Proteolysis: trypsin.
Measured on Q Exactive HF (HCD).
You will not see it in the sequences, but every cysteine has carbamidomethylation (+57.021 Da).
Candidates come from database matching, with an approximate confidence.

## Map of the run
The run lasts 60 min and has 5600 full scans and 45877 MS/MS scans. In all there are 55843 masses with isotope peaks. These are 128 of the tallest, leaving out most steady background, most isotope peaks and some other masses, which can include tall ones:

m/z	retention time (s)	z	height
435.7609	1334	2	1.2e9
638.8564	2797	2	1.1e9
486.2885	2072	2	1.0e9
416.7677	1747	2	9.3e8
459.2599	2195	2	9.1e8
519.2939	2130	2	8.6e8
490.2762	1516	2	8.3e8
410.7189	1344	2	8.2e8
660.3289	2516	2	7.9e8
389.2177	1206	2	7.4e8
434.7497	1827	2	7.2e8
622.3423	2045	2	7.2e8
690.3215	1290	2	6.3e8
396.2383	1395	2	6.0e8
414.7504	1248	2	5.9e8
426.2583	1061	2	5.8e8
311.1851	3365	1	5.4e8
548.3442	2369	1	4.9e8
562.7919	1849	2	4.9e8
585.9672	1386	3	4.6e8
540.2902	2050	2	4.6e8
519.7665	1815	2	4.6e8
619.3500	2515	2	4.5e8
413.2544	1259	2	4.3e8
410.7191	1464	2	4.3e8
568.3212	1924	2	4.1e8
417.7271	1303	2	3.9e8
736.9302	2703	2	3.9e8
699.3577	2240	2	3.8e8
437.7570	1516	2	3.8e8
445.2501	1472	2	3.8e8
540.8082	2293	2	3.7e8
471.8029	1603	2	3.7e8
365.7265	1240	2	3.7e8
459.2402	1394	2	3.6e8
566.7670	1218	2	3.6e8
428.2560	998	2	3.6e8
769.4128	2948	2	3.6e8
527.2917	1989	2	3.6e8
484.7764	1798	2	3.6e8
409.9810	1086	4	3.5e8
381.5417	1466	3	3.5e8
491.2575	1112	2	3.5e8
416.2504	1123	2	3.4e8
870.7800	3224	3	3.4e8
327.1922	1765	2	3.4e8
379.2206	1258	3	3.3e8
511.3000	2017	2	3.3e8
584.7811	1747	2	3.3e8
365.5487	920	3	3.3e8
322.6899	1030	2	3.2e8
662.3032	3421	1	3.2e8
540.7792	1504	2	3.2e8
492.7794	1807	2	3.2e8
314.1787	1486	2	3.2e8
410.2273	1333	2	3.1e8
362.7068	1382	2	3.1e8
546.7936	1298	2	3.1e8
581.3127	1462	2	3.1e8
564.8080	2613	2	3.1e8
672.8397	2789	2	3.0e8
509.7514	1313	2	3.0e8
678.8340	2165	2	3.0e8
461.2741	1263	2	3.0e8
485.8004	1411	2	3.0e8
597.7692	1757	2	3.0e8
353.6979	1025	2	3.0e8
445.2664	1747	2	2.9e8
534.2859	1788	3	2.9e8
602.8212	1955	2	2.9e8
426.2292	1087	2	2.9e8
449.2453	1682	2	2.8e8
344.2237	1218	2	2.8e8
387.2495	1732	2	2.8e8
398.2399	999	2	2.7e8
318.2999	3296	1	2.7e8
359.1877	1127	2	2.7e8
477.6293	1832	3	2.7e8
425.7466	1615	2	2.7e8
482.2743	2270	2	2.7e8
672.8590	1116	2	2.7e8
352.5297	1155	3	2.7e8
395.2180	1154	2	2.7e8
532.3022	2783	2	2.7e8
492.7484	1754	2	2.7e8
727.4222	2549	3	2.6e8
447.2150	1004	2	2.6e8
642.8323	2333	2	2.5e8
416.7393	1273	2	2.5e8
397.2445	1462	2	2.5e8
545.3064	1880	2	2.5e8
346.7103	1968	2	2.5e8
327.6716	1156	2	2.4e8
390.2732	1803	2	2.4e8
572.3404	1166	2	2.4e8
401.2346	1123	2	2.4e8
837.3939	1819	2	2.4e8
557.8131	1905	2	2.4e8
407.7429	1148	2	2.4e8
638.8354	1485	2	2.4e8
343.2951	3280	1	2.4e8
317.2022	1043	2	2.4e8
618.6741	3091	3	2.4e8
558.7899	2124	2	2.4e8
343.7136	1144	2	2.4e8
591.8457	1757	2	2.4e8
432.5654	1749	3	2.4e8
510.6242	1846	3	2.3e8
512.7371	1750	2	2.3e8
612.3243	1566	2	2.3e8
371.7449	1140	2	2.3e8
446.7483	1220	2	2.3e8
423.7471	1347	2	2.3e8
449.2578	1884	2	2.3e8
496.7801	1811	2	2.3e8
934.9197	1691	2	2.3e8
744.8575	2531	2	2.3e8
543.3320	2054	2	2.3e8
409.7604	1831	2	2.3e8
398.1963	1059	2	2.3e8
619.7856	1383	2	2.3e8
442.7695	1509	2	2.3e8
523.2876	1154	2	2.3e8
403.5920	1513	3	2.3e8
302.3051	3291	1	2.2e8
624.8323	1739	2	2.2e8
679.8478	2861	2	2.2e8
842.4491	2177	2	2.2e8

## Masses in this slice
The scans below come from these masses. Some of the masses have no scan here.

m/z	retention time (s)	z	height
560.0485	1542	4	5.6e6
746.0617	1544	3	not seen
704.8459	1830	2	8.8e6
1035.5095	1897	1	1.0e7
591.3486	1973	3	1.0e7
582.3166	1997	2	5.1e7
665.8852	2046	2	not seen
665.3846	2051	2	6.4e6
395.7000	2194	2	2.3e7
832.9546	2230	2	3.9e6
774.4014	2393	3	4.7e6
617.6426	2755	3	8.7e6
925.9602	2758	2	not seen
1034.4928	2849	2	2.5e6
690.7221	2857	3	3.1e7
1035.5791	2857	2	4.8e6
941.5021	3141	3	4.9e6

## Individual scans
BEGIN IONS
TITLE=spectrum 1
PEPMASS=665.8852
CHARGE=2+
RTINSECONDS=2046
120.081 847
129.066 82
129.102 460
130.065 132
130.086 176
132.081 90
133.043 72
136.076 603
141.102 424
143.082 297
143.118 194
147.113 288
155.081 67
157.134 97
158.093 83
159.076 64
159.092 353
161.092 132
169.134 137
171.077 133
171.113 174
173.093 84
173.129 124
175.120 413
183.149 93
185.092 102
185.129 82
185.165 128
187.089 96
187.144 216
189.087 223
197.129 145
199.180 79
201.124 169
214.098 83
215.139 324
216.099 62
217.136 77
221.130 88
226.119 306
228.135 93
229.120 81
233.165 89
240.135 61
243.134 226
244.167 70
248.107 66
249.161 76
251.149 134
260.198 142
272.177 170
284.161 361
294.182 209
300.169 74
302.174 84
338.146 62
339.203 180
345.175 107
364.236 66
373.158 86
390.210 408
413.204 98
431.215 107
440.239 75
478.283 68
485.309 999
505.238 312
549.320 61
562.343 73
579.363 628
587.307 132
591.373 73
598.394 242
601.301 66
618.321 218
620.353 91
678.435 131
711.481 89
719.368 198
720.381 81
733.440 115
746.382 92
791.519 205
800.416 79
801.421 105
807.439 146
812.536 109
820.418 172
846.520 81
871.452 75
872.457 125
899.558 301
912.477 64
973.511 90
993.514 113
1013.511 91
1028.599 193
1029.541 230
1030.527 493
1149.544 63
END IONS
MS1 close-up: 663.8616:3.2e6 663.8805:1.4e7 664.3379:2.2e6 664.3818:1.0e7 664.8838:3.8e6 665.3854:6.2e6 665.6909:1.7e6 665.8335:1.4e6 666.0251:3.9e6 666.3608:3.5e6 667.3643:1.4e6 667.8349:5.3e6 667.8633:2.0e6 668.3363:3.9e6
Fragment assignments: y1 = 147.113, y2 = 260.198, y4 = 485.309, y5 = 598.394, y6 = 711.481, y7 = 812.536, y8 = 899.558, y9 = 1028.599, b2 = 189.087, b3 = 302.174, b4 = 431.215, y1-H2O = 129.102, y1-NH3 = 130.086, y10-H2O^2 = 562.343, b2-H2O = 171.077, b3-H2O = 284.161, b4-H2O = 413.204, a2 = 161.092, int. LPQ = 339.203
Hits: {"STIESTILPQLK as its M+1 isotope": "firm, 99%"}

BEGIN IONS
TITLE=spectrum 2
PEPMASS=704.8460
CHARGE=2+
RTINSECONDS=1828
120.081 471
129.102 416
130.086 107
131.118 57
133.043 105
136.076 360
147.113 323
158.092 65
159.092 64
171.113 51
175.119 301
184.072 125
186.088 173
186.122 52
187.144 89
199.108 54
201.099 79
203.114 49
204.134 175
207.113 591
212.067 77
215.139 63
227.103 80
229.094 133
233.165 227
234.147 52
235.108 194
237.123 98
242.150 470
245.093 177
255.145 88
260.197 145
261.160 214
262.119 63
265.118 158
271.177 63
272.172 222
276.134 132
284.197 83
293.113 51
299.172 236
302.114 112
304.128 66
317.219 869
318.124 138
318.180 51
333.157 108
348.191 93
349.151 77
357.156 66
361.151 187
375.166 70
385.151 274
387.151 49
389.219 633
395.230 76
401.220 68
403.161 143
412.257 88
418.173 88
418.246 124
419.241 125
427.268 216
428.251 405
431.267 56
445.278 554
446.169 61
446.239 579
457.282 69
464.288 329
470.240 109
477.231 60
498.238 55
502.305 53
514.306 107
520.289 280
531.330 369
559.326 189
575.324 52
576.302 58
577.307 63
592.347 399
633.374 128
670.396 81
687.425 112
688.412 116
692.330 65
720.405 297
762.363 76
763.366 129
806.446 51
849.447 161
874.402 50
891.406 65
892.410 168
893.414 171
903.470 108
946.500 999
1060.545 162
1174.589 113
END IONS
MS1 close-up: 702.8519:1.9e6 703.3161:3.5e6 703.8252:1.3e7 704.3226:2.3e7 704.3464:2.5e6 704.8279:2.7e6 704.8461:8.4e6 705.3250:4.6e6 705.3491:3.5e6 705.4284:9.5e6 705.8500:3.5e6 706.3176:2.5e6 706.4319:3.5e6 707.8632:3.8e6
Fragment assignments: y1 = 175.119, y2 = 272.172, y3 = 419.241, y4 = 520.289, y5 = 633.374, y6 = 720.405, y7 = 849.447, y8 = 946.500, y9 = 1060.545, y10 = 1174.589, b2 = 235.108, b3 = 349.151, y1-NH3 = 158.092, y2-NH3 = 255.145, b4-NH3 = 446.169, a2 = 207.113, Imm-F = 120.081
Hits: {"SFNNPESITFPR": "firm, 99%"}

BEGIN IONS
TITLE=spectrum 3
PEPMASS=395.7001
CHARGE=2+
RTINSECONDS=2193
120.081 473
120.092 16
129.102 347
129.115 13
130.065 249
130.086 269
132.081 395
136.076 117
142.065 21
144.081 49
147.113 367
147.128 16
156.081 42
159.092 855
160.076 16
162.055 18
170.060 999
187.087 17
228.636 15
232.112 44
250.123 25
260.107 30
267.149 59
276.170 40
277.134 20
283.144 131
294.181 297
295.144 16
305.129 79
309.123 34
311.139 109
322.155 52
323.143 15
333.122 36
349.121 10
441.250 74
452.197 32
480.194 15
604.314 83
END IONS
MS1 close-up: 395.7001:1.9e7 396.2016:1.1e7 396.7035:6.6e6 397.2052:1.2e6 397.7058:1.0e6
Fragment assignments: no assignments
Hits: none found

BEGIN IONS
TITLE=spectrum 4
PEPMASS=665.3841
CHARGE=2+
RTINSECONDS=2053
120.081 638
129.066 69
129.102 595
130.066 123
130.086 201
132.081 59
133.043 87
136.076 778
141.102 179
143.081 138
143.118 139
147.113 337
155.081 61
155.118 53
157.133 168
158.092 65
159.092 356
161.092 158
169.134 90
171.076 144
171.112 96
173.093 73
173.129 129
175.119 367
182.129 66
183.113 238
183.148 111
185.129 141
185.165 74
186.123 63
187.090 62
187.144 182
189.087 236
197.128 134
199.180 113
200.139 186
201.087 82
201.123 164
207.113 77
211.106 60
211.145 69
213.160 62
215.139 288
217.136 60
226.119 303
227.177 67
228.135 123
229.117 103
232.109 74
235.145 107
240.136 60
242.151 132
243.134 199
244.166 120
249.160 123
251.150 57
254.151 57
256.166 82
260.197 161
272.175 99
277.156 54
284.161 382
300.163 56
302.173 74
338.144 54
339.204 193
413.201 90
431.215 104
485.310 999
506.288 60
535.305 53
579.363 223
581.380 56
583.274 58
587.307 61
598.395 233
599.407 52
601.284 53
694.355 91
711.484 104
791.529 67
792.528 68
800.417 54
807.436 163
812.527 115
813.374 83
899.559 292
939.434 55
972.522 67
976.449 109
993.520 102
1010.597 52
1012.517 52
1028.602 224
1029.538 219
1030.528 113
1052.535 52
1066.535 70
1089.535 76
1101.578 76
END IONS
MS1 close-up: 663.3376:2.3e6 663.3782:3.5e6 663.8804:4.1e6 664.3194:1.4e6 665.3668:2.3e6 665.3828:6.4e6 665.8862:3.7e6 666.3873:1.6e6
Fragment assignments: y1 = 147.113, y2 = 260.197, y4 = 485.310, y5 = 598.395, y6 = 711.484, y7 = 812.527, y8 = 899.559, y9 = 1028.602, b2 = 189.087, b3 = 302.173, b4 = 431.215, y1-H2O = 129.102, y1-NH3 = 130.086, y9-H2O = 1010.597, y9-NH3^2 = 506.288, b2-H2O = 171.076, b3-H2O = 284.161, b4-H2O = 413.201, b6-H2O = 601.284, a2 = 161.092, int. LPQ = 339.204
Hits: {"STIESTILPQLK": "firm, 99%"}

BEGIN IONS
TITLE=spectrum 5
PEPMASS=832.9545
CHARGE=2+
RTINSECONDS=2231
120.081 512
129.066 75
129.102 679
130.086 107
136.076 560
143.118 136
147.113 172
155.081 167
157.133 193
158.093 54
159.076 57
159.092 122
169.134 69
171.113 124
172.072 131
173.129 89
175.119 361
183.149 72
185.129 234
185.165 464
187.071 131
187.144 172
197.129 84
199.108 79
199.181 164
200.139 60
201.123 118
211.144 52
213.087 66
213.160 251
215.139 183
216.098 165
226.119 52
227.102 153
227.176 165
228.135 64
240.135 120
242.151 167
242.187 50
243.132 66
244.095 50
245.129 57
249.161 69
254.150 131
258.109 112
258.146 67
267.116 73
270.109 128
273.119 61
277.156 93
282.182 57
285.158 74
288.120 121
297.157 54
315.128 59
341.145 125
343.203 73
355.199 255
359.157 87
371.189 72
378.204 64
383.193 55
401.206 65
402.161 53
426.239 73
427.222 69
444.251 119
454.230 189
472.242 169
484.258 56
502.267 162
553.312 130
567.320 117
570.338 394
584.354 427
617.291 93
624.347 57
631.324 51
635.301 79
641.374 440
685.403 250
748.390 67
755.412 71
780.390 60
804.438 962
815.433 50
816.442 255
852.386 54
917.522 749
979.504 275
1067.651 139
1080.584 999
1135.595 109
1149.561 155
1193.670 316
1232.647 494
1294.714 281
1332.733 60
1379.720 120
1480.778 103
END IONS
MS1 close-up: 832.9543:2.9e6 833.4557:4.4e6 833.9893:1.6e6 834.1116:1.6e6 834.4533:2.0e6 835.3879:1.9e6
Fragment assignments: y1 = 175.119, y5 = 570.338, y6 = 641.374, y7 = 804.438, y8 = 917.522, y9 = 1080.584, y10 = 1193.670, y11 = 1294.714, y13 = 1480.778, b2 = 185.129, b3 = 242.151, b4 = 371.189, b5 = 472.242, b7 = 748.390, y1-NH3 = 158.093, y5-NH3 = 553.312, y6-NH3 = 624.347, b5-H2O = 454.230, b6-H2O = 567.320, a2 = 157.133, int. AGE = 258.109, int. GET-H2O = 270.109, int. APL = 282.182, int. GET = 288.120, int. AGET = 359.157, int. TLY = 378.204, int. GETL = 401.206, Imm-Y = 136.076
Hits: {"IAGETLYIYAPLANR": "firm, 99%"}

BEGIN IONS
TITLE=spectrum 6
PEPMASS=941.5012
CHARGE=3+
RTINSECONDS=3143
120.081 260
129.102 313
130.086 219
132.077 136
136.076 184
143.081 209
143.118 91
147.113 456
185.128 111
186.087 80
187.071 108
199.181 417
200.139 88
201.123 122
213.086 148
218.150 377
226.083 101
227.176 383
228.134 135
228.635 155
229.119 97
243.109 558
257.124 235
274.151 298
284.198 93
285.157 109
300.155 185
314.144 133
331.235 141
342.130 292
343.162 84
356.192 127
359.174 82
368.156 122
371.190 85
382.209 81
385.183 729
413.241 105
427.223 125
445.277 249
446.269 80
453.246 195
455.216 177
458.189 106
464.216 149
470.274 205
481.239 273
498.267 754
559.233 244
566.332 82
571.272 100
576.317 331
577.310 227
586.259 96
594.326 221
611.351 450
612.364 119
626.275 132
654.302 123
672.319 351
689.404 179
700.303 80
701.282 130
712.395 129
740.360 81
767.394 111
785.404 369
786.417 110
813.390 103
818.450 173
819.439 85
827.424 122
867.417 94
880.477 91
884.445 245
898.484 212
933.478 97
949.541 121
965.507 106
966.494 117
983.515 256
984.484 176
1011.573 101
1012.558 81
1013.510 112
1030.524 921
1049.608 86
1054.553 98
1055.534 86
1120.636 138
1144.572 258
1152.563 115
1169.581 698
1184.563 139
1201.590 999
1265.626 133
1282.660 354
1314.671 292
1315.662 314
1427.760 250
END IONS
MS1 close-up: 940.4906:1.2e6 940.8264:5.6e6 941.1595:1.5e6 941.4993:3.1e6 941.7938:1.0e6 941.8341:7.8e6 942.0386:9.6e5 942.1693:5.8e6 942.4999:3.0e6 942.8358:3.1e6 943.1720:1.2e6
Fragment assignments: y1 = 147.113, y2 = 218.150, y3 = 331.235, y4 = 445.277, y5 = 576.317, y6 = 689.404, y7 = 818.450, y8 = 933.478, y9 = 1030.524, y10 = 1144.572, y11 = 1201.590, y12 = 1314.671, y13 = 1427.760, b2 = 143.081, b3 = 257.124, b4 = 385.183, b5 = 498.267, b6 = 611.351, b7 = 712.395, b8 = 827.424, b9 = 884.445, b10 = 983.515, b11 = 1054.553, b12 = 1169.581, b13 = 1282.660, y1-H2O = 129.102, y1-NH3 = 130.086, y2-H2O = 200.139, y2-NH3 = 201.123, y11-NH3 = 1184.563, b4-NH3 = 368.156, b5-NH3 = 481.239, b6-NH3 = 594.326, b9-NH3 = 867.417, b10-H2O = 965.507, b10-NH3 = 966.494, b12-NH3 = 1152.563, b13-NH3 = 1265.626, a5 = 470.274, int. LA = 185.128, int. AN = 186.087, int. AD = 187.071, int. IL-CO = 199.181, int. PD = 213.086, int. IL = 227.176, int. NL = 228.134, int. DL = 229.119, int. NQ = 243.109, int. LLG = 284.198, int. LGN = 285.157, int. ADL = 300.155, int. ANQ = 314.144, int. PDE = 342.130, int. DGVA = 343.162, int. NQI = 356.192, int. IMN = 359.174, int. LGNP = 382.209, int. ADLI = 413.241, int. PDEI = 455.216, int. PDEIM = 586.259
Hits: {"AANQILTDGVADLILLGNPDEIMNLAK": "firm, 99%"}

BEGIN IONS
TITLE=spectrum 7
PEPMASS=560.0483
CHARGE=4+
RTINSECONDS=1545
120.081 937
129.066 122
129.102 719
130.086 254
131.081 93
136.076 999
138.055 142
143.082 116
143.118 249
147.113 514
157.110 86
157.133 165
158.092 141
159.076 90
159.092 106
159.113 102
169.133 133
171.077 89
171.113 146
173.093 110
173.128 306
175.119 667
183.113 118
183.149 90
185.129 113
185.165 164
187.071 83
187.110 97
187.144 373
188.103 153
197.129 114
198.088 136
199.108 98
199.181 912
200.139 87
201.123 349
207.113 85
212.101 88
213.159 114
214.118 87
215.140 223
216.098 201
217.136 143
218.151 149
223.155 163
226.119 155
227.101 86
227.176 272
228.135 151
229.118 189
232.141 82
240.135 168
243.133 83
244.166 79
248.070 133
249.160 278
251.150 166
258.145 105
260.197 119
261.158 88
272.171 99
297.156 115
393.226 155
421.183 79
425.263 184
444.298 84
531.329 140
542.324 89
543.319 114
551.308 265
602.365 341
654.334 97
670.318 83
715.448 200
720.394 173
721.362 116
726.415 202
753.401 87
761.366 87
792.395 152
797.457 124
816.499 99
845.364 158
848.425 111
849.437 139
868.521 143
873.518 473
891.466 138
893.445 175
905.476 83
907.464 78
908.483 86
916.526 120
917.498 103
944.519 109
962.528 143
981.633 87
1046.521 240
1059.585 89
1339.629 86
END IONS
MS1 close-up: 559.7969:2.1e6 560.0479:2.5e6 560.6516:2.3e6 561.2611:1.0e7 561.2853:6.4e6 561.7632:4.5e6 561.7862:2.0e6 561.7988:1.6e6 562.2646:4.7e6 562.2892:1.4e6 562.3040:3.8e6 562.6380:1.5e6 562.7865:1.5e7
Fragment assignments: y1 = 175.119, y3 = 425.263, y5 = 654.334, y6 = 753.401, y11 = 1339.629, y11^2 = 670.318, y15^2 = 848.425, b2 = 227.176, y1-H2O = 157.110, y1-NH3 = 158.092, a2 = 199.181
Hits: {"LINTVASVVNNDKDVNDHIR as its M+1 isotope": "good, 85%"}

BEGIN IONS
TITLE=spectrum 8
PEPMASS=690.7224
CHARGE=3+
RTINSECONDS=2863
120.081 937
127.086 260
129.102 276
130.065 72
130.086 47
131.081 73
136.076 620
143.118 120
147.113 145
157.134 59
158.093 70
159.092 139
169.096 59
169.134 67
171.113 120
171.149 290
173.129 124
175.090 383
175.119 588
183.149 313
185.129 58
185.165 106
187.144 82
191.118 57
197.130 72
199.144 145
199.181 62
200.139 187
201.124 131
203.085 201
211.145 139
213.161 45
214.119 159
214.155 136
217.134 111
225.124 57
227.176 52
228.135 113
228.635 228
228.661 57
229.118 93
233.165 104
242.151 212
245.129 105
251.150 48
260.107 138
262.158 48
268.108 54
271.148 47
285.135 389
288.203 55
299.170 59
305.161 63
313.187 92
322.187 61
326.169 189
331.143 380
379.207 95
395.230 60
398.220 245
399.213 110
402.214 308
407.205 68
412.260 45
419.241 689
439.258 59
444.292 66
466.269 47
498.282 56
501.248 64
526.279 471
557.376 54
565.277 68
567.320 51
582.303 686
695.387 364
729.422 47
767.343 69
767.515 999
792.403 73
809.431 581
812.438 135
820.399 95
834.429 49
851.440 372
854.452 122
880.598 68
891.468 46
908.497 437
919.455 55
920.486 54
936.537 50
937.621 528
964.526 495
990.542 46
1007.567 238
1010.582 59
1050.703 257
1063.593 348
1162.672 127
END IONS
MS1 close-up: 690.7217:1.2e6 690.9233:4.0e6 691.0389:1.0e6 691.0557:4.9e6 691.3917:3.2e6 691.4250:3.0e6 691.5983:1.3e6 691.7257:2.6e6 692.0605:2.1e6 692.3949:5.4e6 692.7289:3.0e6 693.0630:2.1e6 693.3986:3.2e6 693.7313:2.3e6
Fragment assignments: y1 = 175.119, y2 = 322.187, y3 = 419.241, y4 = 582.303, y5 = 695.387, y6 = 809.431, y7 = 908.497, y8 = 1007.567, b2 = 285.135, b3 = 398.220, b4 = 526.279, b7 = 851.440, b8 = 964.526, b9 = 1063.593, b10 = 1162.672, y1-NH3 = 158.093, y2-NH3 = 305.161, y3-NH3 = 402.214, y4-NH3 = 565.277, y6-NH3 = 792.403, y7-NH3 = 891.468, y8-NH3 = 990.542, a4 = 498.282, a8 = 936.537, int. VV-CO = 171.149, int. PI-CO = 183.149, int. LV-CO = 185.165, int. VV = 199.144, int. NL-CO = 200.139, int. ID-CO = 201.124, int. PI = 211.145, int. LV = 213.161, int. VN = 214.119, int. IQ-CO = 214.155, int. PF-CO = 217.134, int. NL = 228.135, int. ID = 229.118, int. IQ = 242.151, int. PF = 245.129, int. HI = 251.150, int. VVN = 313.187, int. PID = 326.169, int. HIQ = 379.207, int. PIDL = 439.258, Imm-F = 120.081, Imm-Y = 136.076
Hits: {"FHIQPIDLVVVNLYPFR": "firm, 99%"}
Apparently also in the isolation window: AMQLGLPILGVLR (2+, m/z 690.92): b2 = 203.085, y2 = 288.203, b3 = 331.143, y4 = 444.292, b5 = 501.248, y5 = 557.376, y7 = 767.515, y8 = 880.598, y9 = 937.621, y10 = 1050.703

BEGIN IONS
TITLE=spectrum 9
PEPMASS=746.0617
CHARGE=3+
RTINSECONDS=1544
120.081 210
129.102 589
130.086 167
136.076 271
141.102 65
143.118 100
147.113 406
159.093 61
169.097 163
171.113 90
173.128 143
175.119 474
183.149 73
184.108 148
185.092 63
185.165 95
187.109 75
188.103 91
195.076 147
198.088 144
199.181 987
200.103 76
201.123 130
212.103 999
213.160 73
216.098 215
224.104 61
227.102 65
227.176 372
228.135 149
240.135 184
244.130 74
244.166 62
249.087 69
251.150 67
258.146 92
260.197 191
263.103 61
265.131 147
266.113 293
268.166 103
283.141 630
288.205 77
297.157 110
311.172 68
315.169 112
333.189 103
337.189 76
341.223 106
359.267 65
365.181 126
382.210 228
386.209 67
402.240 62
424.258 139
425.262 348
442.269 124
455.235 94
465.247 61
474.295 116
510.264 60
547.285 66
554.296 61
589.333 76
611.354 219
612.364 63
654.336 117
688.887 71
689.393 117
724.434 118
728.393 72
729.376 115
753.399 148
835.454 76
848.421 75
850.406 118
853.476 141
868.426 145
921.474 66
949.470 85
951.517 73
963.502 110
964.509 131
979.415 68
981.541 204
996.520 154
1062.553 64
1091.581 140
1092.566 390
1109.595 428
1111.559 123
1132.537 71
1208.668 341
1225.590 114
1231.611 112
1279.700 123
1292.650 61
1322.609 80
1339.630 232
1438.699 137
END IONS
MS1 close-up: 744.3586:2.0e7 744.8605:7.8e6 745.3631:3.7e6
Fragment assignments: y1 = 175.119, y2 = 288.205, y3 = 425.262, y5 = 654.336, y6 = 753.399, y7 = 868.426, y8 = 996.520, y9 = 1111.559, y10 = 1225.590, y11 = 1339.630, y12 = 1438.699, y15^2 = 848.421, b2 = 227.176, b3 = 341.223, b4 = 442.269, b6 = 612.364, y7-H2O = 850.406, y11-NH3 = 1322.609, b4-H2O = 424.258, a2 = 199.181, int. VAS-H2O = 240.135, int. VAS = 258.146
Hits: {"LINTVASVVNNDKDVNDHIR": "firm, 99%"}

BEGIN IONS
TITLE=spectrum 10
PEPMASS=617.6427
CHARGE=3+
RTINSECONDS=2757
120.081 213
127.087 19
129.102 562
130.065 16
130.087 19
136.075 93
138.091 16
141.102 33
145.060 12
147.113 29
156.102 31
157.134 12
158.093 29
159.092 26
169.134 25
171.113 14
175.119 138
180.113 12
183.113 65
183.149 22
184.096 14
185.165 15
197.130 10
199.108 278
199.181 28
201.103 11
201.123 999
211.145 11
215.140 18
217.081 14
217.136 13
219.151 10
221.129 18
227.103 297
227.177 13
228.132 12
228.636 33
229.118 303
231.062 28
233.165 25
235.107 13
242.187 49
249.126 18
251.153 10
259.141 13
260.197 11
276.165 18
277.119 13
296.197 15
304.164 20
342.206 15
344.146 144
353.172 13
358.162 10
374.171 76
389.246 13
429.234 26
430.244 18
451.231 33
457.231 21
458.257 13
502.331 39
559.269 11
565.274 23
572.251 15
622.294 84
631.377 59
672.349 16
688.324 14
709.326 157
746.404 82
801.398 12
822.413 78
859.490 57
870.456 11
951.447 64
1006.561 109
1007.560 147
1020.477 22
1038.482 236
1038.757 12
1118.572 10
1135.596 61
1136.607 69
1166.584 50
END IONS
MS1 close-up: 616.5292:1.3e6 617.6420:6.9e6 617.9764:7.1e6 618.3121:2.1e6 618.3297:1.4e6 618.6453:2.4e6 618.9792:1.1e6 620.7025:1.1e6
Fragment assignments: y1 = 175.119, y2 = 304.164, y3 = 451.231, y4 = 565.274, y5 = 622.294, y6 = 709.326, y7 = 822.413, y8 = 951.447, y9 = 1038.482, y10 = 1166.584, b2 = 229.118, b3 = 342.206, b4 = 457.231, b5 = 572.251, y1-NH3 = 158.093, y9-H2O = 1020.477, a2 = 201.123, a4 = 429.234, int. SG = 145.060, int. LI-CO = 199.181, int. SE = 217.081, int. LI = 227.177, int. DD = 231.062, int. LK = 242.187, int. FE-CO = 249.126, int. FE = 277.119, int. IDD = 344.146, Imm-F = 120.081
Hits: {"DLIDDLKSELSGNFER": "firm, 99%"}

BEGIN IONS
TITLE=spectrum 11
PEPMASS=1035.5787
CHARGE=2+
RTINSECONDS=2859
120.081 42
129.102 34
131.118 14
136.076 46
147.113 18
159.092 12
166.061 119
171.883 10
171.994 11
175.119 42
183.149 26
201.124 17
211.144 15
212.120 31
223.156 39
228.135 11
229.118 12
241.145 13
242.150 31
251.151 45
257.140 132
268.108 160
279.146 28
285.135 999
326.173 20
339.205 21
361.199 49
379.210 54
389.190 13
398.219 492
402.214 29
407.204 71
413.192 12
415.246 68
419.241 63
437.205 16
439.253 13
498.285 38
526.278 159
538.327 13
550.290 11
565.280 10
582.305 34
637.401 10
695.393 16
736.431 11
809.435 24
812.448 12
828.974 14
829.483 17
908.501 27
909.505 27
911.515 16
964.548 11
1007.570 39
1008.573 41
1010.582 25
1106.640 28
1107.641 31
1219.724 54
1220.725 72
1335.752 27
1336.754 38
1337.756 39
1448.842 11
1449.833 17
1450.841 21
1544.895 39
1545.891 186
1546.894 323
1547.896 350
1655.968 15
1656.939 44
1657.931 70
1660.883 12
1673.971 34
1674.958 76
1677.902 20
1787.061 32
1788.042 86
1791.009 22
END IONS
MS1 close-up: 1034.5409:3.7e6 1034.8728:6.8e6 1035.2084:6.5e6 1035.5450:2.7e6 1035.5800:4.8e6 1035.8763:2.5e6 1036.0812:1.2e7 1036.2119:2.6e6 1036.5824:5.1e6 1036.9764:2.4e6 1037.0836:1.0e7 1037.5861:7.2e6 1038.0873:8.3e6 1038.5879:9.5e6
Same neutral mass as scan 8, in a different charge state and at about the same time. Shared peaks include that scan's b4, y1, y3, y4, y5, y6, y7 and y8.
Fragment assignments: y1 = 175.119, y3 = 419.241, y4 = 582.305, y5 = 695.393, y6 = 809.435, y7 = 908.501, y8 = 1007.570, y9 = 1106.640, y10 = 1219.724, y13 = 1544.895, b2 = 285.135, b3 = 398.219, b4 = 526.278, y3-NH3 = 402.214, y4-NH3 = 565.280, a2 = 257.140, a4 = 498.285, int. PI-CO = 183.149, int. ID-CO = 201.124, int. PI = 211.144, int. HI-CO = 223.156, int. NL = 228.135, int. ID = 229.118, int. IQ = 242.150, int. HI = 251.151, int. PID = 326.173, int. IQP = 339.205, int. HIQ = 379.210, int. PIDLV = 538.327, Imm-F = 120.081, Imm-Y = 136.076, y7 iso1 = 909.505, y8 iso1 = 1008.573, y9 iso1 = 1107.641, y10 iso1 = 1220.725
Hits: {"FHIQPIDLVVVNLYPFR": "firm, 99%"}

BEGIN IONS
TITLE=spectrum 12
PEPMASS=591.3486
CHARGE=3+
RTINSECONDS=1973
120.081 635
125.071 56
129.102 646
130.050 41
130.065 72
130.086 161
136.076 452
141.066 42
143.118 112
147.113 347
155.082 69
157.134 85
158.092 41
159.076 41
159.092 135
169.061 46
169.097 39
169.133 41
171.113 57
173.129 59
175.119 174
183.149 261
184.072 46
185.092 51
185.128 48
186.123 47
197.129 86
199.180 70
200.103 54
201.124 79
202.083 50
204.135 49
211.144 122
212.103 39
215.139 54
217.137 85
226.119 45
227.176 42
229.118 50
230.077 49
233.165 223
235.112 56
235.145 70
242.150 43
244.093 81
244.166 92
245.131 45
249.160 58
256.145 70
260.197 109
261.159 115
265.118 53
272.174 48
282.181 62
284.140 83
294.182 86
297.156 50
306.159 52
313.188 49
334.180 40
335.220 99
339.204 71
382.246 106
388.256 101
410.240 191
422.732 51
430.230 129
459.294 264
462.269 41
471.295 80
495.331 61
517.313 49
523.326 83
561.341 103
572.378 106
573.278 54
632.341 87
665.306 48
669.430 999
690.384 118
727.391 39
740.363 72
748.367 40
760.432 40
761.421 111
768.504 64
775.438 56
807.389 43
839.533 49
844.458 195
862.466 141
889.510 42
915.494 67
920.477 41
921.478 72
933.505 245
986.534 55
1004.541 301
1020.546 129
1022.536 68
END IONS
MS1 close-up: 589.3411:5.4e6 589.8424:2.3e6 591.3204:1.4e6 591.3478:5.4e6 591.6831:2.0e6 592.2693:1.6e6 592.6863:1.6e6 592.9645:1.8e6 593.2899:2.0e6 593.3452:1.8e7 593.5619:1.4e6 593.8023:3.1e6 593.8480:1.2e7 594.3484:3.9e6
Fragment assignments: y1 = 147.113, y2 = 260.197, y4 = 388.256, y5 = 459.294, y6 = 572.378, y7 = 669.430, y7^2 = 335.220, y8 = 768.504, y9 = 839.533, b2 = 186.123, b4 = 462.269, b5 = 561.341, b6 = 690.384, b7 = 761.421, b8 = 862.466, b9 = 933.505, b10 = 1004.541, y1-H2O = 129.102, y1-NH3 = 130.086, b2-NH3 = 169.097, b3-NH3 = 282.181, b8-H2O = 844.458, b8-H2O^2 = 422.732, b9-H2O = 915.494, b10-H2O = 986.534, int. AGA = 200.103, int. AAV = 242.150, int. IAGA = 313.188, int. AAVP = 339.204, int. PIAGA = 410.240, int. PIAGAL = 523.326, Imm-Y = 136.076
Hits: {"KGIYVEATAAVPIAGALK": "firm, 99%"}

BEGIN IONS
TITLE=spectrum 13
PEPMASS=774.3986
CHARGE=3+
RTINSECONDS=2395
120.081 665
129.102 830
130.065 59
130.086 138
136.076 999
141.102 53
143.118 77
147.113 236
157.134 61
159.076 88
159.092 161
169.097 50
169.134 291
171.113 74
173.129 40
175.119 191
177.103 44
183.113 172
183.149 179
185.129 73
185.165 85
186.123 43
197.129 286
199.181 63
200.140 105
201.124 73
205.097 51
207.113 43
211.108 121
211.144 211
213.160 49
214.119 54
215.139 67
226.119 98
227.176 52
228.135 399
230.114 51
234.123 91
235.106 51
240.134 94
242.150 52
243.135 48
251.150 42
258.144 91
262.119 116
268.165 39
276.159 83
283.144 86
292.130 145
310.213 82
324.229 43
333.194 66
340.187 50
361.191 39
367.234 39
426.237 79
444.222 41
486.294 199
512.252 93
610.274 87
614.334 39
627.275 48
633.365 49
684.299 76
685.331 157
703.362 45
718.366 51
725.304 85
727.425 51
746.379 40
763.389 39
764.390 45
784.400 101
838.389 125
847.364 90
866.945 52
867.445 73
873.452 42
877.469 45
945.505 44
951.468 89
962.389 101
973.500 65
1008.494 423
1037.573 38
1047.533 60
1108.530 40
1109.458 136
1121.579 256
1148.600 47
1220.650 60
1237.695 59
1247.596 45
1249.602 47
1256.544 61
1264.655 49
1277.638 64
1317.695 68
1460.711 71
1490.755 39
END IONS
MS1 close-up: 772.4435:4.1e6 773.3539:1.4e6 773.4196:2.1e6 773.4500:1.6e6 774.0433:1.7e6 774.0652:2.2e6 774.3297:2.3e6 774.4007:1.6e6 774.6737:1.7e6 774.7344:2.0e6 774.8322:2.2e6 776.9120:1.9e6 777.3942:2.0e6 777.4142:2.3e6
Fragment assignments: y1 = 147.113, y2 = 276.159, y4 = 486.294, y5 = 633.365, y8 = 1047.533, y9 = 1148.600, y10 = 1277.638, y12 = 1490.755, y14^2 = 866.945, y17^2 = 973.500, b2 = 228.135, y1-H2O = 129.102, y1-NH3 = 130.086, y2-H2O = 258.144, y7-H2O = 873.452, b2-NH3 = 211.108, a2 = 200.140, int. GGV = 214.119, int. FGG = 262.119, int. PLE = 340.187, int. FGGV = 361.191, Imm-F = 120.081, y14^2 iso1 = 867.445
Hits: {"LNFGGVIENVETREEFPLEK as its M+1 isotope": "firm, 99%"}

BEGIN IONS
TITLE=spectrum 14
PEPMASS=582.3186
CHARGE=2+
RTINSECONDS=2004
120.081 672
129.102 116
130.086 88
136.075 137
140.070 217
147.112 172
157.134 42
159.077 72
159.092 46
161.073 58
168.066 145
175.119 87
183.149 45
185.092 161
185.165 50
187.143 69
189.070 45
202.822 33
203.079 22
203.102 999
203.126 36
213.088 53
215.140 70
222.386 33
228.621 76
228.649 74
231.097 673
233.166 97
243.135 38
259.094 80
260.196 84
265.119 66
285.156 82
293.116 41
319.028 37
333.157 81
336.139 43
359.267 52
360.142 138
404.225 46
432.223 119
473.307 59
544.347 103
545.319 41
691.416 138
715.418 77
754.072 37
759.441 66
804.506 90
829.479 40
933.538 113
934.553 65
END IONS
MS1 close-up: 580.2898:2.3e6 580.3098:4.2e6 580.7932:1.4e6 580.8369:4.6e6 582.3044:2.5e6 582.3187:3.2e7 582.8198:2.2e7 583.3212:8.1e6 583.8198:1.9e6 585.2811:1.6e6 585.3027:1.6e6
Fragment assignments: y1 = 147.112, y2 = 260.196, y3 = 359.267, y4 = 473.307, y5 = 544.347, y6 = 691.416, y7 = 804.506, y8 = 933.538, b2 = 231.097, b3 = 360.142, y1-H2O = 129.102, y1-NH3 = 130.086, b2-H2O = 213.088, a2 = 203.102, int. EI-CO = 215.140, int. EI = 243.135, int. EE = 259.094, int. ANV = 285.156, int. FAN = 333.157, int. FANV = 432.223, Imm-F = 120.081
Hits: {"TEEIFANVIK": "firm, 99%"}

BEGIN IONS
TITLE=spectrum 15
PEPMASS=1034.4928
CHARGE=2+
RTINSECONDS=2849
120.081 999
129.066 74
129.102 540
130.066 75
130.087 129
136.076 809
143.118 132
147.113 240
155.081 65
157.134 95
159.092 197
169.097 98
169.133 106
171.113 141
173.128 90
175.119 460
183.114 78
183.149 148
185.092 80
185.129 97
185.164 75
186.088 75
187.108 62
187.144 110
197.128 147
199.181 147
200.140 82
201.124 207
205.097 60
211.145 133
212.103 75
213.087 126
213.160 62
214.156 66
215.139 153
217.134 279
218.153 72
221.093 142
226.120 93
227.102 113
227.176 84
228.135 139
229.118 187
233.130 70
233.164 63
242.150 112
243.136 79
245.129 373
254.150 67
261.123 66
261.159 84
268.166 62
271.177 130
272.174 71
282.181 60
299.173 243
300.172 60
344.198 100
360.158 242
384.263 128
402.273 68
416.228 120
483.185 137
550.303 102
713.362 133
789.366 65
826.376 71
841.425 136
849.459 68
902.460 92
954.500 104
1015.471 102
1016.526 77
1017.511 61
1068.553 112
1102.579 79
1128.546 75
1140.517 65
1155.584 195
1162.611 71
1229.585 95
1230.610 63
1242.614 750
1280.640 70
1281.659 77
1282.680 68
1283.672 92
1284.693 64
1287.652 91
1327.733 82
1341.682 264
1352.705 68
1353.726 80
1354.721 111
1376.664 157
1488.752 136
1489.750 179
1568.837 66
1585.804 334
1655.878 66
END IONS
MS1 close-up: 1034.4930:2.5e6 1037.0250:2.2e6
Fragment assignments: y1 = 175.119, y4 = 550.303, y5 = 713.362, y6 = 841.425, y7 = 954.500, y8 = 1068.553, y9 = 1155.584, y10 = 1242.614, y11 = 1341.682, y12 = 1488.752, y13 = 1585.804, b2 = 221.093, b4 = 483.185, b7 = 826.376, int. PFV = 344.198, int. FDP = 360.158, Imm-F = 120.081, Imm-Y = 136.076, y12 iso1 = 1489.750
Hits: {"YGFDPFVSSNIQYFLDR": "firm, 99%"}

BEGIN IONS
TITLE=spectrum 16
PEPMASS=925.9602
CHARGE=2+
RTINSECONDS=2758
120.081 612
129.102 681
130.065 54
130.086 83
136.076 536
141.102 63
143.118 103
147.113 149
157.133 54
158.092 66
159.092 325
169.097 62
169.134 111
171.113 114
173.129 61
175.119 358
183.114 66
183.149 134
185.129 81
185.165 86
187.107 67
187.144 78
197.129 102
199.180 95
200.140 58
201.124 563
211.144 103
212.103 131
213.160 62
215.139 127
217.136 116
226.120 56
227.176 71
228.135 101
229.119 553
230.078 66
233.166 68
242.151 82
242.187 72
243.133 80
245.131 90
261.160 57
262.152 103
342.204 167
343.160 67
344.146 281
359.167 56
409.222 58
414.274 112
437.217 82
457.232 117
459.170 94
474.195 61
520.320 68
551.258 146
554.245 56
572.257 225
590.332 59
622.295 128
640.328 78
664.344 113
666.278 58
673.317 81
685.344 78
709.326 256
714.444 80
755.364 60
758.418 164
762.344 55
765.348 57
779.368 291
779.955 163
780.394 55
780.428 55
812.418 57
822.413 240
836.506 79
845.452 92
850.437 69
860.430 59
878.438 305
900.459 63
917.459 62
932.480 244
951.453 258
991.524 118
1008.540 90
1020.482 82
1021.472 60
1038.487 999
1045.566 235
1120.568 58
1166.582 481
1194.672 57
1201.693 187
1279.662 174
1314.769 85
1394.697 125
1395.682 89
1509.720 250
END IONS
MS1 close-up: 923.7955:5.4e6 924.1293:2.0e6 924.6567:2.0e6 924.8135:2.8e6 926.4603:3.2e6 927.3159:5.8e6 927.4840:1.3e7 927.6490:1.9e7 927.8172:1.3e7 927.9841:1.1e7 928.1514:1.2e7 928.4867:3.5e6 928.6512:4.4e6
The same neutral mass as scan 10, in a different charge state and at about the same time. Shared peaks include scan 10's b5, y1, y5, y6, y7, y8, y9 and y10.
Fragment assignments: y1 = 175.119, y5 = 622.295, y6 = 709.326, y7 = 822.413, y8 = 951.453, y9 = 1038.487, y10 = 1166.582, y11 = 1279.662, y12 = 1394.697, y13 = 1509.720, y13^2 = 755.364, b2 = 229.119, b3 = 342.204, b4 = 457.232, b5 = 572.257, b6 = 685.344, y1-NH3 = 158.092, y9-H2O = 1020.482, b5-H2O = 554.245, a2 = 201.124, int. LI-CO = 199.180, int. EL-CO = 215.139, int. LI = 227.176, int. LK = 242.187, int. EL = 243.133, int. IDD = 344.146, Imm-F = 120.081
Hits: {"DLIDDLKSELSGNFER": "firm, 99%"}

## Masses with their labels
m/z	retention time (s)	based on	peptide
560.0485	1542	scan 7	LINTVASVVNNDKDVNDHIR as its M+1 isotope
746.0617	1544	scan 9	LINTVASVVNNDKDVNDHIR
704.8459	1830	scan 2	SFNNPESITFPR
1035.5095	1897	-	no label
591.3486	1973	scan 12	KGIYVEATAAVPIAGALK
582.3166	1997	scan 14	TEEIFANVIK
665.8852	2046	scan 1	STIESTILPQLK as its M+1 isotope
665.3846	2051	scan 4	STIESTILPQLK
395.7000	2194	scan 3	no label
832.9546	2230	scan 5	IAGETLYIYAPLANR
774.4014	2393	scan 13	LNFGGVIENVETREEFPLEK as its M+1 isotope
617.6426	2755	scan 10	DLIDDLKSELSGNFER
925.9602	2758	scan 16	DLIDDLKSELSGNFER
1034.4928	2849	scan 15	YGFDPFVSSNIQYFLDR
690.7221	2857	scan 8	FHIQPIDLVVVNLYPFR
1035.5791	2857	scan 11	FHIQPIDLVVVNLYPFR
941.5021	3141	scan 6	AANQILTDGVADLILLGNPDEIMNLAK